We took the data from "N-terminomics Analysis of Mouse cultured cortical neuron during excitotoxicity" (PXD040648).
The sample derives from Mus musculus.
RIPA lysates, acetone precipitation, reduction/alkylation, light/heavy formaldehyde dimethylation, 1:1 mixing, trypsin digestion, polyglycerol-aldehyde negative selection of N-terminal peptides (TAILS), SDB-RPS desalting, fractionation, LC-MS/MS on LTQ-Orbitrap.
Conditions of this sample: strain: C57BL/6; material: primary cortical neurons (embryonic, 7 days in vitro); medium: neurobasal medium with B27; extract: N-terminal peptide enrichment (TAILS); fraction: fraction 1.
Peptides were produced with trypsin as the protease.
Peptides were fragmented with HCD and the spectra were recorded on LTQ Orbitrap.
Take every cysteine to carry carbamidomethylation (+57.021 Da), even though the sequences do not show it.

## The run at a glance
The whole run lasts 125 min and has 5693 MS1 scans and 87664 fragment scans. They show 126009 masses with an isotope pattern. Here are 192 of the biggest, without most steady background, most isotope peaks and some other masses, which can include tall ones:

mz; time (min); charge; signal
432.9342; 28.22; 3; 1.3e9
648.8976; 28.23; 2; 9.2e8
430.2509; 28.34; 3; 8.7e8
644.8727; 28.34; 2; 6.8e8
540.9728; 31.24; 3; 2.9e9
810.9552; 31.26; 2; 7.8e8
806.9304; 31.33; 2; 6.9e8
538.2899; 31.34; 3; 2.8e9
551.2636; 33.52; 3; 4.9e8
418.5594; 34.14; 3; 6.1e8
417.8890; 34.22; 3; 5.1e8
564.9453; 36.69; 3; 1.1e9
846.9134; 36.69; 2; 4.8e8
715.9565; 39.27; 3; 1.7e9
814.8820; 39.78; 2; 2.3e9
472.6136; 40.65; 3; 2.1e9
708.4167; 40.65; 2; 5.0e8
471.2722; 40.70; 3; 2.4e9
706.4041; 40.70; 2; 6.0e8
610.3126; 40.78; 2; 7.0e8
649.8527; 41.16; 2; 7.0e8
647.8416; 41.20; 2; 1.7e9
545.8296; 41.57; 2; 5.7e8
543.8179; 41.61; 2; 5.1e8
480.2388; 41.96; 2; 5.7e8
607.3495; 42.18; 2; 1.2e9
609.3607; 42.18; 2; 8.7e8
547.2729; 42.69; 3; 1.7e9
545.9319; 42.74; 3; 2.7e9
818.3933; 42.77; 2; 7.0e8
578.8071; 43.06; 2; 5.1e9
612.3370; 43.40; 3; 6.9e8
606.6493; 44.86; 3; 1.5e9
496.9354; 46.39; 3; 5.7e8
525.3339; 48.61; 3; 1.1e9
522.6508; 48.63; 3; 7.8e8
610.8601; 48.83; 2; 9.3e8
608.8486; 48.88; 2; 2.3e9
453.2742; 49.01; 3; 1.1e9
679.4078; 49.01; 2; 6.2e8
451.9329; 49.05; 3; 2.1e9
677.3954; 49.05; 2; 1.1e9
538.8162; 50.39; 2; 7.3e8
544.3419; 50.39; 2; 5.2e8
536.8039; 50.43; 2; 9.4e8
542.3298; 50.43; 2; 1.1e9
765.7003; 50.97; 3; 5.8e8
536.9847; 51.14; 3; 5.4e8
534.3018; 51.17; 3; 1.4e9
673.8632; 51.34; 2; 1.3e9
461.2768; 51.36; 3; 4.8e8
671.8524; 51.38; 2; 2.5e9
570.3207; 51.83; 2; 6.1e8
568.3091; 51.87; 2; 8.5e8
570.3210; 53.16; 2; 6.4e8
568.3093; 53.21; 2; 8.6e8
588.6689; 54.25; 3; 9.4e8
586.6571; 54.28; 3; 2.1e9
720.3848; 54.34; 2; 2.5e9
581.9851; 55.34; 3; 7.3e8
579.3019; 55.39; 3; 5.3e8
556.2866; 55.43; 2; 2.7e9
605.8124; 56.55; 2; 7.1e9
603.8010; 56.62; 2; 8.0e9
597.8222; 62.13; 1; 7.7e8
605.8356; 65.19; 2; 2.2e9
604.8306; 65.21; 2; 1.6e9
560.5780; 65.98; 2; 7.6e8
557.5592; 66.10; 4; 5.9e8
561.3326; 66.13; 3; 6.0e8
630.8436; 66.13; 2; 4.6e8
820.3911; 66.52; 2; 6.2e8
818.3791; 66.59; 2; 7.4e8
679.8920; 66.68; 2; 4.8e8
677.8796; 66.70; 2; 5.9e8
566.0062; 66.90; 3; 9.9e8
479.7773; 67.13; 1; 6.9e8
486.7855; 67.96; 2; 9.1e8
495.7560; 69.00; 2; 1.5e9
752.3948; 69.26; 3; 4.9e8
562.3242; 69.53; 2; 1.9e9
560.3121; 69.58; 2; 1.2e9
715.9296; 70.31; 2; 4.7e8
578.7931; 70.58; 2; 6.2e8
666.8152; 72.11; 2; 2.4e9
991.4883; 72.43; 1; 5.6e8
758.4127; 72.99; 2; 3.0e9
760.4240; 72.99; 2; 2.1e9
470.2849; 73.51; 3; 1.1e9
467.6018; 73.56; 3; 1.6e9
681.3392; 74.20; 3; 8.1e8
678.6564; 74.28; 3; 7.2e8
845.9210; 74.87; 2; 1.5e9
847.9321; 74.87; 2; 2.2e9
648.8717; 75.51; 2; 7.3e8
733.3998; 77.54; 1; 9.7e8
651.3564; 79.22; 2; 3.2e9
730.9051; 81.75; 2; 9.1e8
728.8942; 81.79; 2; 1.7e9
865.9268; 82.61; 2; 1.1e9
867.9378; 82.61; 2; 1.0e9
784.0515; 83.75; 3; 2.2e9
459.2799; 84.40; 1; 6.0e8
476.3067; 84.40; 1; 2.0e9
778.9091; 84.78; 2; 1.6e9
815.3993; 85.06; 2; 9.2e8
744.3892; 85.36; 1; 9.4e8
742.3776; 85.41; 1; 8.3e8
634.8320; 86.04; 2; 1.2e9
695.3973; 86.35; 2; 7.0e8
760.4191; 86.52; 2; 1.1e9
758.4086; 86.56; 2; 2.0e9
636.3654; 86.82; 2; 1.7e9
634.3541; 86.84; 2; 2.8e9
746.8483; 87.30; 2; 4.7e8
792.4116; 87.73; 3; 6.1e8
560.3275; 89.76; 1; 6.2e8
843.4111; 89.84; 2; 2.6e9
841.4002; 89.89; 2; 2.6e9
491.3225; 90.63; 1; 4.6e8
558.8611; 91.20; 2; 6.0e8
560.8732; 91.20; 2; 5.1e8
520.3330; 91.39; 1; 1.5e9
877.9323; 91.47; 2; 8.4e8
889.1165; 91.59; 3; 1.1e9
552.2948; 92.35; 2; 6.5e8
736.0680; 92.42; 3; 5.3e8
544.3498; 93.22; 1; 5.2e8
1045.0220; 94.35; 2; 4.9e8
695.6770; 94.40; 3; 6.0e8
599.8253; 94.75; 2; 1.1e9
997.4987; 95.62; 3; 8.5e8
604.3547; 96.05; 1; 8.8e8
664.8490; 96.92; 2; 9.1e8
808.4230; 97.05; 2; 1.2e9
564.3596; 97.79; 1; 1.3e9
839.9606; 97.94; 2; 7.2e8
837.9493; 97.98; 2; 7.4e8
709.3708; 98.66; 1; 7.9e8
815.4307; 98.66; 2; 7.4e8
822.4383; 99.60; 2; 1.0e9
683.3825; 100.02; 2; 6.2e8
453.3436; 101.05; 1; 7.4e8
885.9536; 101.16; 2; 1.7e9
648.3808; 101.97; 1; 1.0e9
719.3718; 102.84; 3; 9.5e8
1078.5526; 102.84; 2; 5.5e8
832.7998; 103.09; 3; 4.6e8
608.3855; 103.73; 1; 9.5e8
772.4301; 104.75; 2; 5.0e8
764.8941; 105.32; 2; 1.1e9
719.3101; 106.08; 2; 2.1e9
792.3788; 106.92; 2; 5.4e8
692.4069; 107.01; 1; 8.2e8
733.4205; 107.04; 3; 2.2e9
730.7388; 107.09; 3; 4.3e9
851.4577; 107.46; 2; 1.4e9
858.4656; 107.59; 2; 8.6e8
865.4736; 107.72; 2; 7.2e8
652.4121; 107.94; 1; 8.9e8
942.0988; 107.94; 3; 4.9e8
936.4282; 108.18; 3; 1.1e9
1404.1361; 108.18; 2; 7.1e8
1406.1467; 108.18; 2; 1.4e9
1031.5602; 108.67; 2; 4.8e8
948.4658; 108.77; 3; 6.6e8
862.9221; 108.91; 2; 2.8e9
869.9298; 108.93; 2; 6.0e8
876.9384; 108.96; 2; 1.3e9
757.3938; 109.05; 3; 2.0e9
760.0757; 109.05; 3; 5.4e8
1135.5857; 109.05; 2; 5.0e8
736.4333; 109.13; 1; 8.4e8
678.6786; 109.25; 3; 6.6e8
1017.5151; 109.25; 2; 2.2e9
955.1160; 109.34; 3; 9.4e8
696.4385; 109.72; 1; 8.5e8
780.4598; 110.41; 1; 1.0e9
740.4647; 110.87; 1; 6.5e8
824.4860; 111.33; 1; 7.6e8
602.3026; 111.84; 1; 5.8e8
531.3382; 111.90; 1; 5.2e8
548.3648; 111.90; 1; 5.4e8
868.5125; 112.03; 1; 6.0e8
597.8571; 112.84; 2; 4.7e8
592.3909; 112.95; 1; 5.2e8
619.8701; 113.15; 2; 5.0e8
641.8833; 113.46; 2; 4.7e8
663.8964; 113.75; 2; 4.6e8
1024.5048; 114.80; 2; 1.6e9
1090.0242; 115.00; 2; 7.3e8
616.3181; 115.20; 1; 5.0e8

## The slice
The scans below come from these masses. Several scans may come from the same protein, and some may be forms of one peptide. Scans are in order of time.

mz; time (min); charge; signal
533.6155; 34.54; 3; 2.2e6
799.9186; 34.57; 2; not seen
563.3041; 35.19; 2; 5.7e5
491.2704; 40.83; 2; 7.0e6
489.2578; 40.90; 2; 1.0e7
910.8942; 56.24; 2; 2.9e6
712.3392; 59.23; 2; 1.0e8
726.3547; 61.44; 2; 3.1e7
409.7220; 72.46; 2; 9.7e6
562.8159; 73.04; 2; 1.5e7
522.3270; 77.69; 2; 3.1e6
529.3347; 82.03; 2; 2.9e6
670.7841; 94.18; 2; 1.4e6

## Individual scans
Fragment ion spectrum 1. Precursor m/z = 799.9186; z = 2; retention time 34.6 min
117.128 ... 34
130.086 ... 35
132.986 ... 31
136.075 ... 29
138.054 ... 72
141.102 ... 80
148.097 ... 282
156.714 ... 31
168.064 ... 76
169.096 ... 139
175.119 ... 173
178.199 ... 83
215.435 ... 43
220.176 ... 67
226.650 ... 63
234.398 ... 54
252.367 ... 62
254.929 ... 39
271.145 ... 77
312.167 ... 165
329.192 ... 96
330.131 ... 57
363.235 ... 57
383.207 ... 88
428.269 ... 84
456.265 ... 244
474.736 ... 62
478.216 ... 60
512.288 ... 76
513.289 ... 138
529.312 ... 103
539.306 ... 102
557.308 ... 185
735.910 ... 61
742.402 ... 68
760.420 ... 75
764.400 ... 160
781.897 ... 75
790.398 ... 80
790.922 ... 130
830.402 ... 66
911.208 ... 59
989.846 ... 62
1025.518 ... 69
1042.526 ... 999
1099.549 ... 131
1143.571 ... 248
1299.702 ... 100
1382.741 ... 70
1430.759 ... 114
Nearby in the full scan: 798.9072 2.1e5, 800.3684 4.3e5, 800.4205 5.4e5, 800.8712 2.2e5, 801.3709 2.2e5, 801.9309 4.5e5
Putative IDs:
1. APMK(me2)TPGQGSISSPGR | 40%
2. none of these | 60%
Protein: Proline rich 36 (Prr36, E9PV26), if the peptide is right
Peak identities: 141.10 is a2, 169.10 is b2, 175.12 is y1, 312.17 is y3-17, 329.19 is y3, 428.27 is a4, 456.27 is b4, 529.31 is a5, 539.31 is b5-18, 557.31 is b5, 764.40 is y15^2, 790.92 is prec-18^2, 1042.53 is y11, 1143.57 is y12, 1299.70 is y13, 1430.76 is y14

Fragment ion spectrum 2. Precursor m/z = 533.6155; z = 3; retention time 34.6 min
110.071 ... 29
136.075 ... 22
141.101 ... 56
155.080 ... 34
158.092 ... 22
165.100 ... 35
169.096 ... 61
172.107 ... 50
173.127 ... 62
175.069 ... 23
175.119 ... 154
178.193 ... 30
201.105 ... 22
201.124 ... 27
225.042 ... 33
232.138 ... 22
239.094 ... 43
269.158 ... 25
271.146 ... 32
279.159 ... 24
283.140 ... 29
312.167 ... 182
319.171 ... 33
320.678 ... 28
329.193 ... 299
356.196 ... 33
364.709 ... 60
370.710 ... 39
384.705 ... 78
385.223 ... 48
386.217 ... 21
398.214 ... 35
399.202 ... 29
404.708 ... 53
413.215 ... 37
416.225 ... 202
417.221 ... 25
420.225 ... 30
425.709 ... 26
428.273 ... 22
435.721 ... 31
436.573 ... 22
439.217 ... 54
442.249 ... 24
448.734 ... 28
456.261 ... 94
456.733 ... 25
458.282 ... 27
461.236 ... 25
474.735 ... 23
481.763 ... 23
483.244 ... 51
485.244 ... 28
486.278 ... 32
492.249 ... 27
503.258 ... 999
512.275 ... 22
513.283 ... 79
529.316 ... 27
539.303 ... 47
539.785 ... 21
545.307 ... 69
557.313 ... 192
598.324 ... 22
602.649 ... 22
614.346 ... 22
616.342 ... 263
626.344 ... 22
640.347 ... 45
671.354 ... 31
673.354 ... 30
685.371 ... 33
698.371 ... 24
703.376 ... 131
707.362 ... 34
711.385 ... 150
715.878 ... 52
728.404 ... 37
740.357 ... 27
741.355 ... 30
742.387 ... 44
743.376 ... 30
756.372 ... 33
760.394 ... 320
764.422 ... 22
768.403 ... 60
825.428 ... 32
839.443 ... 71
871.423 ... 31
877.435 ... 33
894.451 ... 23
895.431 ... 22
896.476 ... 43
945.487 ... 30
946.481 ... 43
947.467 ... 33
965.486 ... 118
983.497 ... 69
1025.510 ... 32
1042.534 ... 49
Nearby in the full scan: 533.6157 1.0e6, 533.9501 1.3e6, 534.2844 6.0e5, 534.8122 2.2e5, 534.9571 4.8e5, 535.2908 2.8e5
Putative IDs:
1. APMK(me2)TPGQGSISSPGR | 90%
Protein: Proline rich 36 (Prr36, E9PV26)
Peak identities: 141.10 is a2, 155.08 is int. PG, 158.09 is y1-17, 165.10 is y3^2, 169.10 is b2, 173.13 is int. SI-28, 175.07 is int. SS, 175.12 is y1, 201.12 is int. SI, 232.14 is y2, 279.16 is b5^2, 283.14 is int. PGQ, 312.17 is y3-17, 319.17 is b6-17^2, 329.19 is y3, 356.20 is b7^2, 398.21 is y4-18, 399.20 is y4-17, 416.23 is y4, 420.23 is b8^2, 435.72 is y9-18^2, 448.73 is b9^2, 456.26 is b4, 483.24 is b10-18^2, 485.24 is y5-18, 492.25 is b10^2, 503.26 is y5, 529.32 is a5, 539.30 is b5-18, 539.79 is b11-18^2, 557.31 is b5, 598.32 is y6-18, 616.34 is y6, 640.35 is int. PMK(me2)TPG, 685.37 is y7-18, 703.38 is y7, 707.36 is y14-17^2, 711.39 is b7, 715.88 is y14^2, 742.39 is y8-18, 743.38 is y8-17, 760.39 is y8, 839.44 is b8, 871.42 is y9-17, 896.48 is b9, 965.49 is b10-18, 983.50 is b10, 1025.51 is y11-17, 1042.53 is y11

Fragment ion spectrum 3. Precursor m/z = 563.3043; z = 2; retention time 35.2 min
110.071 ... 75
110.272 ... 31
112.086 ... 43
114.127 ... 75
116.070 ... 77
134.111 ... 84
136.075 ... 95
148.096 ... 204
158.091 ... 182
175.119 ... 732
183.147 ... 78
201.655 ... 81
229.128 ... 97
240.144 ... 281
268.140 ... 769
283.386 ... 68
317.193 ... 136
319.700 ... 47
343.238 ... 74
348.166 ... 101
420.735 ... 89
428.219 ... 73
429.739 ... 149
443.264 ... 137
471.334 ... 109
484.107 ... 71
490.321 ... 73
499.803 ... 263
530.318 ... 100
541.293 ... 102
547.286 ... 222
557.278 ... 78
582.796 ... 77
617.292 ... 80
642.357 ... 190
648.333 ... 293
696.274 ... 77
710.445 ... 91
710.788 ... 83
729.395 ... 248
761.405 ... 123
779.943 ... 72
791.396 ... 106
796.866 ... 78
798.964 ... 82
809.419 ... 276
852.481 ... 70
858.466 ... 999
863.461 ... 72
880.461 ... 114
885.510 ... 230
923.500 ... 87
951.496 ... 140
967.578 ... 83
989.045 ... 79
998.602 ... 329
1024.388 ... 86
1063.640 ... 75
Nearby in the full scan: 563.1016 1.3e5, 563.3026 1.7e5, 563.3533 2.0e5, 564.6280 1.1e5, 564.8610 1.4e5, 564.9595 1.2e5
Putative IDs:
1. (pyro)-QRPLTTEAAR | 99%
Protein: Proline rich 36 (Prr36, E9PV26)
Peak identities: 112.09 is Imm-R-17, 158.09 is y1-17, 175.12 is y1, 229.13 is y2-17, 240.14 is a2, 268.14 is b2, 317.19 is y3, 348.17 is b3-17, 420.74 is y8-18^2, 428.22 is y4-18, 429.74 is y8^2, 547.29 is y5, 648.33 is y6, 761.41 is y7, 791.40 is b7-18, 809.42 is b7, 858.47 is y8, 880.46 is b8, 923.50 is a9, 951.50 is b9

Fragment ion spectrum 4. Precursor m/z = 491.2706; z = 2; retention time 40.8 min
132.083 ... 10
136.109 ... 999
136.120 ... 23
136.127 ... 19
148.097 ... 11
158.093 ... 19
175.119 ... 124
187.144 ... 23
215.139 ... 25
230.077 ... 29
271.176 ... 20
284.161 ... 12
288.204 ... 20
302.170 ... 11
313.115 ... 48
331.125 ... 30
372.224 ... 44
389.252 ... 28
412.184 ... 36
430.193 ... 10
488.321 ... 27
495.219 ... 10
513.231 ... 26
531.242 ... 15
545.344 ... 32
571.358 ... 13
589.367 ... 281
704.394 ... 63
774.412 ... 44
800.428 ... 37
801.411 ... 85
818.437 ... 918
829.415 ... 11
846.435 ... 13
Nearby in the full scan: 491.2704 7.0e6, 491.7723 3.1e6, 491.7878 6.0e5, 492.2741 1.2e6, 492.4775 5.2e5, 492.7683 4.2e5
Putative IDs:
1. (me2+4)-MNDTVTIR | 45%
2. (me2+4)-MNDTVTLR | 45%
Mass alone cannot separate the I and L versions.
Protein: Small ribosomal subunit protein eS24 (Rps24, P62849)
Peak identities (top candidate): 136.11 is a1, 158.09 is y1-17, 175.12 is y1, 187.14 is int. TI-28, 215.14 is int. TI, 230.08 is int. ND, 271.18 is y2-17, 284.16 is int. TVT-18, 288.20 is y2, 302.17 is int. TVT, 313.12 is int. NDT-18, 331.13 is int. NDT, 372.22 is y3-17, 389.25 is y3, 430.19 is int. NDTV, 488.32 is y4, 571.36 is y5-18, 589.37 is y5, 704.39 is y6, 800.43 is y7-18, 801.41 is y7-17, 818.44 is y7

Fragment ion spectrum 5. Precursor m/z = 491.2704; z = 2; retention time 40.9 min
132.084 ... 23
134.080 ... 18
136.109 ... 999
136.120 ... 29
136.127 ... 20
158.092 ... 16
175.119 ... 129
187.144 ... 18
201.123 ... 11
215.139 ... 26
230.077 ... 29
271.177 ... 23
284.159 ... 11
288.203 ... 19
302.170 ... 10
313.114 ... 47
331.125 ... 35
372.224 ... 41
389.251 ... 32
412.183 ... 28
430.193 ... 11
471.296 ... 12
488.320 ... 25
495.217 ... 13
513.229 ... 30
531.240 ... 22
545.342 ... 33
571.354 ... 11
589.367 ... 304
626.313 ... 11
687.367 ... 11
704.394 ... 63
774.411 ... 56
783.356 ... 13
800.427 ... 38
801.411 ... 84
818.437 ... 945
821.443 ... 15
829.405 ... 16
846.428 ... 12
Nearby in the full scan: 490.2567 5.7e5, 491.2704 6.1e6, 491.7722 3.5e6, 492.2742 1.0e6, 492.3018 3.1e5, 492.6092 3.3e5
Putative IDs:
1. (me2+4)-MNDTVTIR | 45%
2. (me2+4)-MNDTVTLR | 45%
Mass alone cannot separate the I and L versions.
Protein: Small ribosomal subunit protein eS24 (Rps24, P62849)
Peak identities (top candidate): 136.11 is a1, 158.09 is y1-17, 175.12 is y1, 187.14 is int. TI-28, 201.12 is int. TV, 215.14 is int. TI, 230.08 is int. ND, 271.18 is y2-17, 284.16 is int. TVT-18, 288.20 is y2, 302.17 is int. TVT, 313.11 is int. NDT-18, 331.13 is int. NDT, 372.22 is y3-17, 389.25 is y3, 430.19 is int. NDTV, 471.30 is y4-17, 488.32 is y4, 571.35 is y5-18, 589.37 is y5, 687.37 is y6-17, 704.39 is y6, 800.43 is y7-18, 801.41 is y7-17, 818.44 is y7

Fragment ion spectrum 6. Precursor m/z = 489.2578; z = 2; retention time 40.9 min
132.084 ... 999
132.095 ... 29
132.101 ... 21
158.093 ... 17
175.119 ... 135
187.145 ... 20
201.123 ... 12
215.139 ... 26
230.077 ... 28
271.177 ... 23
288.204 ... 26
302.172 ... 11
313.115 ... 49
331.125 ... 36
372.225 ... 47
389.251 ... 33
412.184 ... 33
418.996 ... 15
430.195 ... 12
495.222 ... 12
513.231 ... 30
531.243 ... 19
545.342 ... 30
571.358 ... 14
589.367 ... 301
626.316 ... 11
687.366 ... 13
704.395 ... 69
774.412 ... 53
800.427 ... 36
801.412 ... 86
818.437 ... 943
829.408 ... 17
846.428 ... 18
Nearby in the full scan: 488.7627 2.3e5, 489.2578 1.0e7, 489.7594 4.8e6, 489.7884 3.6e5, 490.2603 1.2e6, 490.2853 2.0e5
Putative IDs:
1. (me2)-MNDTVTIR | 45%
2. (me2)-MNDTVTLR | 45%
Mass alone cannot separate the I and L versions.
Protein: Small ribosomal subunit protein eS24 (Rps24, P62849)
Peak identities (top candidate): 132.08 is a1, 158.09 is y1-17, 175.12 is y1, 187.15 is int. TI-28, 201.12 is int. TV, 215.14 is int. TI, 230.08 is int. ND, 271.18 is y2-17, 288.20 is y2, 302.17 is int. TVT, 313.12 is int. NDT-18, 331.13 is int. NDT, 372.23 is y3-17, 389.25 is y3, 430.20 is int. NDTV, 571.36 is y5-18, 589.37 is y5, 687.37 is y6-17, 704.40 is y6, 800.43 is y7-18, 801.41 is y7-17, 818.44 is y7

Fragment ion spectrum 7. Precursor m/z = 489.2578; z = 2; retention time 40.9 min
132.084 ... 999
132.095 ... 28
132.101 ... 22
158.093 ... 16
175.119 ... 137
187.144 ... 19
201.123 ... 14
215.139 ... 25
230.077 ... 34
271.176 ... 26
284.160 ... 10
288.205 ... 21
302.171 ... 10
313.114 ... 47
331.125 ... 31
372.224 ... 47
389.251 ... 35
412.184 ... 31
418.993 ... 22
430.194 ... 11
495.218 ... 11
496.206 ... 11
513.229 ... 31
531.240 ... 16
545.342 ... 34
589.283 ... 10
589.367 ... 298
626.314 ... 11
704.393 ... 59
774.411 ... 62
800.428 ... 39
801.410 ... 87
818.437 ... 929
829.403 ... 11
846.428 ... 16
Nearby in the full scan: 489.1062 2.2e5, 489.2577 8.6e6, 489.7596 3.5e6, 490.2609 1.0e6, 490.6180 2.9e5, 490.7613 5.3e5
Putative IDs:
1. (me2)-MNDTVTIR | 45%
2. (me2)-MNDTVTLR | 45%
Mass alone cannot separate the I and L versions.
Protein: Small ribosomal subunit protein eS24 (Rps24, P62849)
Peak identities (top candidate): 132.08 is a1, 158.09 is y1-17, 175.12 is y1, 187.14 is int. TI-28, 201.12 is int. TV, 215.14 is int. TI, 230.08 is int. ND, 271.18 is y2-17, 284.16 is int. TVT-18, 288.21 is y2, 302.17 is int. TVT, 313.11 is int. NDT-18, 331.13 is int. NDT, 372.22 is y3-17, 389.25 is y3, 430.19 is int. NDTV, 589.37 is y5, 704.39 is y6, 800.43 is y7-18, 801.41 is y7-17, 818.44 is y7

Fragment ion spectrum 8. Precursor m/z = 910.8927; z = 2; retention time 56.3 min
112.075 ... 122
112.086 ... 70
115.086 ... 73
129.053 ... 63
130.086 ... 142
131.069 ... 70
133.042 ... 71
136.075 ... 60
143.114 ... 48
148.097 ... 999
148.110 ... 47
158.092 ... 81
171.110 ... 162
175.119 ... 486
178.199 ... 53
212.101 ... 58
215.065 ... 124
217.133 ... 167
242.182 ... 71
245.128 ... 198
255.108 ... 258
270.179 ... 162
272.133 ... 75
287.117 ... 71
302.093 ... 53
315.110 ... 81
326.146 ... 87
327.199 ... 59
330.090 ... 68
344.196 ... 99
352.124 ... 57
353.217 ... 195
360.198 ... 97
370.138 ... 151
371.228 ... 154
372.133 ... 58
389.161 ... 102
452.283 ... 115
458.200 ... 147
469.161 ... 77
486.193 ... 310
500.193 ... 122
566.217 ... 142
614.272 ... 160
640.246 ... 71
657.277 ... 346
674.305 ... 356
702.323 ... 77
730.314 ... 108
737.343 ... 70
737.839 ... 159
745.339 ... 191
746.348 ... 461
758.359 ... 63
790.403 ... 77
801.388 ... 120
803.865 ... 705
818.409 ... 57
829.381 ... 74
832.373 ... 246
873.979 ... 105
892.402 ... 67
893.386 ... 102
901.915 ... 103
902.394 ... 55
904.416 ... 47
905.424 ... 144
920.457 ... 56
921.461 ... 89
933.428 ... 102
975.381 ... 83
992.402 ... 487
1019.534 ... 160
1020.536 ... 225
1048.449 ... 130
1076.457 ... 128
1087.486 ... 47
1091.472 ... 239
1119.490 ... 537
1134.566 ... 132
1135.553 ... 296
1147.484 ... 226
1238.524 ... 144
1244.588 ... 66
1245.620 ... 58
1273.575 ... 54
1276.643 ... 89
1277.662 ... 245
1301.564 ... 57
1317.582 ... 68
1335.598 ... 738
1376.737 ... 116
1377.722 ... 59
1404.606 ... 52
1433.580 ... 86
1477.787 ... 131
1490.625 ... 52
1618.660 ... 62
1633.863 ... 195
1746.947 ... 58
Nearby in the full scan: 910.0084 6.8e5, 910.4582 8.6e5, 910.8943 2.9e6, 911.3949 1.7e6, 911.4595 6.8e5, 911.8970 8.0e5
Putative IDs:
1. (ac)-GDDRPFVCSAPGCGQR | 99%
Protein: Cyclic AMP-dependent transcription factor ATF-7 (Atf7, Q8R0S1)
Peak identities: 112.09 is Imm-R-17, 133.04 is Imm-C(cam), 158.09 is y1-17, 175.12 is y1, 215.07 is b2, 217.13 is int. PF-28, 245.13 is int. PF, 272.13 is int. DR, 302.09 is a3, 315.11 is int. PGC, 330.09 is b3, 344.20 is int. PFV, 360.20 is y3, 372.13 is int. PGCG, 458.20 is a4, 469.16 is b4-17, 486.19 is b4, 500.19 is int. PGCGQ, 566.22 is b5-17, 657.28 is y6-17, 674.31 is y6, 702.32 is a6, 730.31 is b6, 737.34 is y13-18^2, 737.84 is y13-17^2, 745.34 is y7, 746.35 is y13^2, 801.39 is a7, 803.87 is y14^2, 829.38 is b7, 832.37 is y8, 975.38 is y9-17, 992.40 is y9, 1048.45 is a9, 1076.46 is b9, 1091.47 is y10, 1119.49 is a10, 1147.48 is b10, 1238.52 is y11, 1301.56 is b12, 1317.58 is y12-18, 1335.60 is y12

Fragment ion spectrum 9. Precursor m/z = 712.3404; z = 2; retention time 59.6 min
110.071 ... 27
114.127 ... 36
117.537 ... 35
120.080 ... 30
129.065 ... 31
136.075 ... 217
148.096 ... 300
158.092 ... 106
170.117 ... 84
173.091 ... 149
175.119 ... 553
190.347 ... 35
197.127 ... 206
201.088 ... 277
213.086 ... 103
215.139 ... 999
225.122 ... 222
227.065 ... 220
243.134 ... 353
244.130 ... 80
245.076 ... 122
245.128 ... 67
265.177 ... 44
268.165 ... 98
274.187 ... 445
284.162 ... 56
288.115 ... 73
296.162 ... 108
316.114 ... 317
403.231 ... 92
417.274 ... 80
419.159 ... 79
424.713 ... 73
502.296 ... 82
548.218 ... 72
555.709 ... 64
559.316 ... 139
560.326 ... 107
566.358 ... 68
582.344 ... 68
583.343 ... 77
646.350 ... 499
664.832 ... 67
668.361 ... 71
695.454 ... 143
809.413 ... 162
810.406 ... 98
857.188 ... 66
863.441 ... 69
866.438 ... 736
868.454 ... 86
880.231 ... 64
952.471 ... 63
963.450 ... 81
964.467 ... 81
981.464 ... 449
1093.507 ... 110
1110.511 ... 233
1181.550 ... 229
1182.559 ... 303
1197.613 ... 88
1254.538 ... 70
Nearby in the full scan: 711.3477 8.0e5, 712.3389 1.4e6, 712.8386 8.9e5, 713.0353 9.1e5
Putative IDs:
1. ELAEDGYSGVEVR | 99%
Protein: Small ribosomal subunit protein uS3 (Rps3, P62908)
Peak identities: 136.08 is Imm-Y, 158.09 is y1-17, 173.09 is int. AE-28, 175.12 is y1, 201.09 is int. AE, 215.14 is a2, 225.12 is b2-18, 227.07 is int. ED-18, 243.13 is b2, 244.13 is int. SGV, 245.08 is int. ED, 274.19 is y2, 296.16 is b3-18, 316.11 is int. AED, 403.23 is y3, 424.71 is y8-18^2, 502.30 is y4, 559.32 is y5, 646.35 is y6, 809.41 is y7, 866.44 is y8, 963.45 is y9-18, 981.46 is y9, 1110.51 is y10, 1181.55 is y11, 1182.56 is y11 M+1

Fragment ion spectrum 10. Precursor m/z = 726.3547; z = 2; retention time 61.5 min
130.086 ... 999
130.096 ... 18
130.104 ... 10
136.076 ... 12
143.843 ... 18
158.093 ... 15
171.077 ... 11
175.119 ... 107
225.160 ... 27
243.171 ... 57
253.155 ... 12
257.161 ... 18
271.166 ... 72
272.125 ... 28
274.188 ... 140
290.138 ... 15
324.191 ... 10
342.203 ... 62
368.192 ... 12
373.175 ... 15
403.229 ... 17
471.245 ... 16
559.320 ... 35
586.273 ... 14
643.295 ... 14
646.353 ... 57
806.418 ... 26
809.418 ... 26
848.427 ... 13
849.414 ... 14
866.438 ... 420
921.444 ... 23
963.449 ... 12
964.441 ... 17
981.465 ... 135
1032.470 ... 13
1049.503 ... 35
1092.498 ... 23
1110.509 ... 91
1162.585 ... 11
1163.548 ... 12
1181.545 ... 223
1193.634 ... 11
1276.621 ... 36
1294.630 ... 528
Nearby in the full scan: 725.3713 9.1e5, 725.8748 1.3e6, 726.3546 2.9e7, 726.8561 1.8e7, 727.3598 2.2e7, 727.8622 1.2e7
Relative to scan 9, this peptide measures about 28.03 Da heavier. Shared peaks include scan 9's y3, y5, y6, y7, y8, y9, y10 and y11. Shifted by that mass: that scan's b2 to 271.17.
Putative IDs:
1. (me2)-ELAEDGYSGVEVR | 90%
Protein: Small ribosomal subunit protein uS3 (Rps3, P62908)
Peak identities: 130.09 is a1, 136.08 is Imm-Y, 158.09 is y1-17, 175.12 is y1, 243.17 is a2, 253.16 is b2-18, 257.16 is y2-17, 271.17 is b2, 274.19 is y2, 324.19 is b3-18, 342.20 is b3, 373.18 is int. SGVE, 403.23 is y3, 471.25 is b4, 559.32 is y5, 586.27 is b5, 643.30 is b6, 646.35 is y6, 809.42 is y7, 848.43 is y8-18, 849.41 is y8-17, 866.44 is y8, 963.45 is y9-18, 964.44 is y9-17, 981.47 is y9, 1092.50 is y10-18, 1110.51 is y10, 1181.55 is y11, 1276.62 is y12-18, 1294.63 is y12

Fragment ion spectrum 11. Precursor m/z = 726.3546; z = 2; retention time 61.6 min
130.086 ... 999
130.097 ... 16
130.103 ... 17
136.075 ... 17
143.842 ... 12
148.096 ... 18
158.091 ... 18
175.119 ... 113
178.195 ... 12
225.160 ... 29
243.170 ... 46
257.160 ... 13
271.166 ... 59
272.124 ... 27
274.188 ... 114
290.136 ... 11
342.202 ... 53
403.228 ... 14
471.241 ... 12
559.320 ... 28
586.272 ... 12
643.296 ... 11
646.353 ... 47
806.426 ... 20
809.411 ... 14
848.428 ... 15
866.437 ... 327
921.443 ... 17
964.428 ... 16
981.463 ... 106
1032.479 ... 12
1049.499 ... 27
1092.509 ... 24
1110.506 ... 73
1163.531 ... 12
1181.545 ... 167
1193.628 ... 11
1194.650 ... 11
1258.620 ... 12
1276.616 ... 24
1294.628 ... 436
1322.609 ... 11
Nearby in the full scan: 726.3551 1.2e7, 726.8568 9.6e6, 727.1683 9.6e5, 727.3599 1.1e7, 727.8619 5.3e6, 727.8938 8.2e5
The same precursor as scan 10 and at about the same time. Shared peaks include scan 10's y5, y6, y7, y8, y9, y10, y11 and y12.
Putative IDs:
1. (me2)-ELAEDGYSGVEVR | 90%
Protein: Small ribosomal subunit protein uS3 (Rps3, P62908)
Peak identities: 130.09 is a1, 136.08 is Imm-Y, 158.09 is y1-17, 175.12 is y1, 243.17 is a2, 257.16 is y2-17, 271.17 is b2, 274.19 is y2, 342.20 is b3, 403.23 is y3, 471.24 is b4, 559.32 is y5, 586.27 is b5, 643.30 is b6, 646.35 is y6, 809.41 is y7, 848.43 is y8-18, 866.44 is y8, 981.46 is y9, 1110.51 is y10, 1163.53 is y11-18, 1181.55 is y11, 1276.62 is y12-18, 1294.63 is y12

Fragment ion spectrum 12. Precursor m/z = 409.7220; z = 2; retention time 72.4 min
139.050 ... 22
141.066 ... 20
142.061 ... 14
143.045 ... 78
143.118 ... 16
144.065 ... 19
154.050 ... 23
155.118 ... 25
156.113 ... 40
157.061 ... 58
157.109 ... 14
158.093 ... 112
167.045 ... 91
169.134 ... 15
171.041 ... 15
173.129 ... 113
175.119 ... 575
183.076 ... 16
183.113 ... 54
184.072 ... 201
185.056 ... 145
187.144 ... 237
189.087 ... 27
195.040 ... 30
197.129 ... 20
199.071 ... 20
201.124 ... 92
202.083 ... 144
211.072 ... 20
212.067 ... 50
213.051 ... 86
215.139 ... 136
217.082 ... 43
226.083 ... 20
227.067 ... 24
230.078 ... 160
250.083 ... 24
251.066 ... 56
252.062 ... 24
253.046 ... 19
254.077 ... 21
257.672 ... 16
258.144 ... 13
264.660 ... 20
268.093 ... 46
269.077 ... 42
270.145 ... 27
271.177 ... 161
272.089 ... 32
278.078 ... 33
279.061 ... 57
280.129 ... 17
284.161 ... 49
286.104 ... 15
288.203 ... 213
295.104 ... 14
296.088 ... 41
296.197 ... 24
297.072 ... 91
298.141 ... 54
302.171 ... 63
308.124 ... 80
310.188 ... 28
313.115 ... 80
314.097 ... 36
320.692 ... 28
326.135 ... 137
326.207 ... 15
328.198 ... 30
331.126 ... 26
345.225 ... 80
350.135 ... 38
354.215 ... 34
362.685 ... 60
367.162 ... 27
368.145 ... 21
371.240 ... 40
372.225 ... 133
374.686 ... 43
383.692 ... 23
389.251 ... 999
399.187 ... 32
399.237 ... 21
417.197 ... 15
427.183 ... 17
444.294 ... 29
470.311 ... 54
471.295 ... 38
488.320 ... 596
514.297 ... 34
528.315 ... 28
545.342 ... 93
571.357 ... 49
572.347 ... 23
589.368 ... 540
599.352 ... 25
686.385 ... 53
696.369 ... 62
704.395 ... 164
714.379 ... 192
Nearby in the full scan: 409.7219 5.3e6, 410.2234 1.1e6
Putative IDs:
1. NDTVTIR | 50%
2. NDTVTLR | 50%
Mass alone cannot separate the I and L versions.
Protein: Small ribosomal subunit protein eS24 (Rps24, P62849)
Peak identities (top candidate): 157.11 is y1-18, 158.09 is y1-17, 173.13 is int. TV-28, 175.12 is y1, 183.11 is int. TV-18, 187.14 is int. TI-28, 189.09 is int. DT-28, 197.13 is int. TI-18, 199.07 is int. DT-18, 201.12 is int. TV, 202.08 is a2, 212.07 is b2-18, 213.05 is b2-17, 215.14 is int. TI, 217.08 is int. DT, 230.08 is b2, 271.18 is y2-17, 284.16 is int. TVT-18, 288.20 is y2, 302.17 is int. TVT, 313.12 is b3-18, 314.10 is b3-17, 331.13 is b3, 371.24 is y3-18, 372.23 is y3-17, 389.25 is y3, 417.20 is int. DTVT, 470.31 is y4-18, 471.30 is y4-17, 488.32 is y4, 571.36 is y5-18, 572.35 is y5-17, 589.37 is y5, 686.39 is y6-18, 704.40 is y6

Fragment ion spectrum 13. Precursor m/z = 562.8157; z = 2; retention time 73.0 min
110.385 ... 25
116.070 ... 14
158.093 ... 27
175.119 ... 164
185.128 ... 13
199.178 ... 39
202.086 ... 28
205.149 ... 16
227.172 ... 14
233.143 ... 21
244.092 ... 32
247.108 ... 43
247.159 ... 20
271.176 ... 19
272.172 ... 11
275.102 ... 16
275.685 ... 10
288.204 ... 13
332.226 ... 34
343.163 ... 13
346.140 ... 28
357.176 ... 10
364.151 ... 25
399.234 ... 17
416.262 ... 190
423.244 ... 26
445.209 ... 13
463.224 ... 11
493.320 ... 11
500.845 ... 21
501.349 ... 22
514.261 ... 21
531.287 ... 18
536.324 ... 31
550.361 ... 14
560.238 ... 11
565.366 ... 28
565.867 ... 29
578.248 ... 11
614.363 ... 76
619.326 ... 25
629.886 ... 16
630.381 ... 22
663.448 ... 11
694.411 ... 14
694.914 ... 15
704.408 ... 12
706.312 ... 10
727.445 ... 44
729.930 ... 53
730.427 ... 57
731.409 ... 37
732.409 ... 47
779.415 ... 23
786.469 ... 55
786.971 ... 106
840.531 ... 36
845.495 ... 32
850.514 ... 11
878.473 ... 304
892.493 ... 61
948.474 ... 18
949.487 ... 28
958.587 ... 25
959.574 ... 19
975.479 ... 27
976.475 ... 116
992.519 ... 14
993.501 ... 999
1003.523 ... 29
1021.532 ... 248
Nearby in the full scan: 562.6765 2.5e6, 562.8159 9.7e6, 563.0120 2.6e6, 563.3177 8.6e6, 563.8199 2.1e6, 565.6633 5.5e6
Putative IDs:
1. (me2+4)-AELNEFLTR | 85%
2. (me2+4)-AELNEFTLR | 5%
The order of two neighbouring residues is in doubt.
Protein: Small ribosomal subunit protein uS3 (Rps3, P62908)
Peak identities (top candidate): 158.09 is y1-17, 175.12 is y1, 205.15 is a2, 233.14 is b2, 536.32 is y4, 779.42 is y6, 892.49 is y7, 1003.52 is y8-18, 1021.53 is y8

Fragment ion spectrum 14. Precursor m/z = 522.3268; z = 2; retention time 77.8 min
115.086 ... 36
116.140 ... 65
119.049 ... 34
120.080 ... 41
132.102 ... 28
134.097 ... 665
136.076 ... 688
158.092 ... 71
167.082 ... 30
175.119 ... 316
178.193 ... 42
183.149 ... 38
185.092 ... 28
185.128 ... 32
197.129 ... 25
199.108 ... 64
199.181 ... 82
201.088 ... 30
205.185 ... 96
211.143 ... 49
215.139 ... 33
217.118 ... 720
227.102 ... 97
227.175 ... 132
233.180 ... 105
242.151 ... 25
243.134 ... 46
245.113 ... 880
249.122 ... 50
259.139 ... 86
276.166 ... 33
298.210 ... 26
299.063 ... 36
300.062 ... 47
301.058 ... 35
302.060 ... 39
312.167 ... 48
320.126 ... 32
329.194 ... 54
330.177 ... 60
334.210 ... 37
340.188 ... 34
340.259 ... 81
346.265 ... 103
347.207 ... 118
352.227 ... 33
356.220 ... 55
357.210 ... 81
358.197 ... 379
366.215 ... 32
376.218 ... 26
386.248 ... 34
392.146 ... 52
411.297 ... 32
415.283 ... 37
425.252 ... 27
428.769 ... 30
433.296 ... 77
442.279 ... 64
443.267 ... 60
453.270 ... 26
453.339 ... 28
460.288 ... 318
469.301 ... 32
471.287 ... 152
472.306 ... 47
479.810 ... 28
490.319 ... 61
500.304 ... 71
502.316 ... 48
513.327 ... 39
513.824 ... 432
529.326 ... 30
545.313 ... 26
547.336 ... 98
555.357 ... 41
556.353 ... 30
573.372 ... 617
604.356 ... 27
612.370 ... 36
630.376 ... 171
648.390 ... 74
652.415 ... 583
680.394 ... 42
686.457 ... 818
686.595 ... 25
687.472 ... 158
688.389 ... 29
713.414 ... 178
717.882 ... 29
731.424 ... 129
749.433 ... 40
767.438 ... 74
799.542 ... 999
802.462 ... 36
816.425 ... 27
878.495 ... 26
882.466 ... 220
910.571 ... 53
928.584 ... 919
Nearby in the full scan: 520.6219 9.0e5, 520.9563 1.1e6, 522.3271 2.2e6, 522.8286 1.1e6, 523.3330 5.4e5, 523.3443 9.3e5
Putative IDs:
1. TE(me)IIILATR | 45%
2. none of these | 55%
Protein: Small ribosomal subunit protein uS3 (Rps3, P62908), if the peptide is right
Peak identities: 158.09 is y1-17, 175.12 is y1, 185.13 is int. LA, 199.18 is int. II-28, 217.12 is a2, 227.10 is b2-18, 227.18 is int. II, 245.11 is b2, 259.14 is y2-17, 276.17 is y2, 298.21 is int. ILA, 329.19 is y3-18, 330.18 is y3-17, 340.19 is b3-18, 340.26 is int. III, 347.21 is y3, 358.20 is b3, 411.30 is int. IILA, 442.28 is y4-18, 453.27 is b4-18, 460.29 is y4, 471.29 is b4, 555.36 is y5-18, 573.37 is y5, 686.46 is y6, 799.54 is y7

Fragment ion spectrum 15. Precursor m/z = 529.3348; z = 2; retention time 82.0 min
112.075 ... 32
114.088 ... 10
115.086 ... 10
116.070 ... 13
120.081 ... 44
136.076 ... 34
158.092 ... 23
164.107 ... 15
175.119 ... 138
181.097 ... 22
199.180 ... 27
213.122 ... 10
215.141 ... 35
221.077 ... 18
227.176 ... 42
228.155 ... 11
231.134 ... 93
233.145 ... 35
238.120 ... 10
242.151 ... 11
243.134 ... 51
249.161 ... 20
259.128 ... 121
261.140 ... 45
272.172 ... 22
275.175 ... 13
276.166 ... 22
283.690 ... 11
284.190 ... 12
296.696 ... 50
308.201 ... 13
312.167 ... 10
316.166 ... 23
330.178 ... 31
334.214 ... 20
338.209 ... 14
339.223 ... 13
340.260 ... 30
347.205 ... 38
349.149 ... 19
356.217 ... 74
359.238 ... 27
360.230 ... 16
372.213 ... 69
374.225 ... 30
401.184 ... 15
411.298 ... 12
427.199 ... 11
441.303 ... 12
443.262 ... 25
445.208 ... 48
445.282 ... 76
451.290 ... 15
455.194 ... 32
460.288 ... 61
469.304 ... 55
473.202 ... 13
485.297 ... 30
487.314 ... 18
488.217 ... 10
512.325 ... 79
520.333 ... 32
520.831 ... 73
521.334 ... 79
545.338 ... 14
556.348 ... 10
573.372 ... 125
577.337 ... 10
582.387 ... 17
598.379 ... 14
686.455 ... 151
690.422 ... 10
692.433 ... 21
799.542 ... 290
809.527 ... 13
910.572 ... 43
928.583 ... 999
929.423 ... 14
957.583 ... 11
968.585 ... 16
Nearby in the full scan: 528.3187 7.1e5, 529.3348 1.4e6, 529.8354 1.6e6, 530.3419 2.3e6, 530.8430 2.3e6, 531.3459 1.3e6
Putative IDs:
1. (me2)-TEIIILATR | 90%
Protein: Small ribosomal subunit protein uS3 (Rps3, P62908)
Peak identities: 158.09 is y1-17, 175.12 is y1, 199.18 is int. II-28, 215.14 is int. EI-28, 227.18 is int. II, 231.13 is a2, 243.13 is int. EI, 259.13 is b2, 276.17 is y2, 330.18 is y3-17, 338.21 is int. EII-18, 340.26 is int. III, 347.21 is y3, 356.22 is int. EII, 372.21 is b3, 411.30 is int. IILA, 443.26 is y4-17, 460.29 is y4, 469.30 is int. EIII, 485.30 is b4, 520.33 is prec-18^2, 556.35 is y5-17, 573.37 is y5, 598.38 is b5, 686.46 is y6, 799.54 is y7, 910.57 is y8-18, 928.58 is y8

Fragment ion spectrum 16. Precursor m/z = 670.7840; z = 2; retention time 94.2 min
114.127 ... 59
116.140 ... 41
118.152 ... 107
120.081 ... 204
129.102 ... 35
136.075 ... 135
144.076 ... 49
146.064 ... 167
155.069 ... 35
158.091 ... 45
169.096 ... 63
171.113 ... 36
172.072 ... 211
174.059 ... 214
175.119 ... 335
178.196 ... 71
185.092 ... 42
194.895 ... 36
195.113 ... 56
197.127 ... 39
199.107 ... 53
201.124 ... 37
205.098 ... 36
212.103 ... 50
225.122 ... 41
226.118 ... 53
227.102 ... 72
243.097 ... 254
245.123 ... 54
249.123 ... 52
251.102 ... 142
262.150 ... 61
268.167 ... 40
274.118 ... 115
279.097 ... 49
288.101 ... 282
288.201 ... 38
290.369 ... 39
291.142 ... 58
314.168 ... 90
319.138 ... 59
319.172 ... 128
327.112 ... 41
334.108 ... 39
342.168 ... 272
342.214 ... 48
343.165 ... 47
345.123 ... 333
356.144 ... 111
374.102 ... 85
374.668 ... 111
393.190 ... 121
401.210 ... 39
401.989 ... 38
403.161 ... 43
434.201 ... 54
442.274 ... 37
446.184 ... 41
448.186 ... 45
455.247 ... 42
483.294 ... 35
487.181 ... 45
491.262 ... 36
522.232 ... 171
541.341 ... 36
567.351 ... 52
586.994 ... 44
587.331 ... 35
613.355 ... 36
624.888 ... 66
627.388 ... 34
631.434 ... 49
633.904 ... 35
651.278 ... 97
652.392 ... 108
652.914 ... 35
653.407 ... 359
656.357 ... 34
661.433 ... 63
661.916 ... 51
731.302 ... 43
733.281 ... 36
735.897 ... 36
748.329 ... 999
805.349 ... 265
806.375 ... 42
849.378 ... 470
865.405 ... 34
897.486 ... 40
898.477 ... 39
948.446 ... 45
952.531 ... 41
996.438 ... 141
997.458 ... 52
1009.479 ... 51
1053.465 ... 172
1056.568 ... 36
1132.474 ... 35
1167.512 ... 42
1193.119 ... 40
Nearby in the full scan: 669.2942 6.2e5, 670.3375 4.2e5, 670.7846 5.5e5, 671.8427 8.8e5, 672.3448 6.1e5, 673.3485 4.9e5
Putative IDs:
1. (ac)-MNGFTPEEMSR | 99%
Protein: Histone deacetylase complex subunit SAP30 (Sap30, O88574)
Peak identities: 120.08 is Imm-F, 144.08 is int. NG-28, 146.06 is a1, 158.09 is y1-17, 171.11 is int. TP-28, 172.07 is int. NG, 174.06 is b1, 175.12 is y1, 199.11 is int. TP, 205.10 is int. GF, 227.10 is int. PE, 245.12 is y2-17, 249.12 is int. FT, 262.15 is y2, 288.10 is b2, 319.14 is int. NGF, 327.11 is b3-18, 345.12 is b3, 356.14 is int. PEE, 374.67 is y6^2, 393.19 is y3, 522.23 is y4, 651.28 is y5, 731.30 is y6-17, 748.33 is y6, 849.38 is y7, 996.44 is y8, 1053.47 is y9, 1167.51 is y10

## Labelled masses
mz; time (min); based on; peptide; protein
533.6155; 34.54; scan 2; APMK(me2)TPGQGSISSPGR; Prr36
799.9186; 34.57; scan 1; APMK(me2)TPGQGSISSPGR (only a guess); Prr36, if the peptide is right
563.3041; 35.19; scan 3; (pyro)-QRPLTTEAAR; Prr36
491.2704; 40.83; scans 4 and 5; (me2+4)-MNDTVTIR (I or L uncertain); Rps24
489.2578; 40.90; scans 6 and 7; (me2)-MNDTVTIR (I or L uncertain); Rps24
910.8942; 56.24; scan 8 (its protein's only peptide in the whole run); (ac)-GDDRPFVCSAPGCGQR; Atf7 (rests on one peptide)
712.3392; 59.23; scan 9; ELAEDGYSGVEVR; Rps3
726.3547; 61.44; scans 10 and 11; (me2)-ELAEDGYSGVEVR; Rps3
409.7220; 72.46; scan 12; NDTVTIR (I or L uncertain); Rps24
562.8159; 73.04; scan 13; (me2+4)-AELNEFLTR; Rps3
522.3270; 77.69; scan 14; TE(me)IIILATR (only a guess); Rps3, if the peptide is right
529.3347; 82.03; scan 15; (me2)-TEIIILATR; Rps3
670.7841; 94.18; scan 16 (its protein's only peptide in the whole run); (ac)-MNGFTPEEMSR; Sap30 (rests on one peptide)

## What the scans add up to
- Scans 2 and 3: 2 peptides of Proline rich 36 (Prr36, E9PV26). These scans cover residues 135-150 and 234-243 of its 1098 residues. Scan 1 may belong here too.
- Scans 4, 5, 6, 7 and 12: 2 peptides of Small ribosomal subunit protein eS24 (Rps24, P62849). These scans cover residues 1-8 of its 133 residues.
- Scans 9, 10, 11, 13 and 15: 3 peptides of Small ribosomal subunit protein uS3 (Rps3, P62908). These scans cover residues 19-40 and 46-54 of its 243 residues. Scan 14 may belong here too.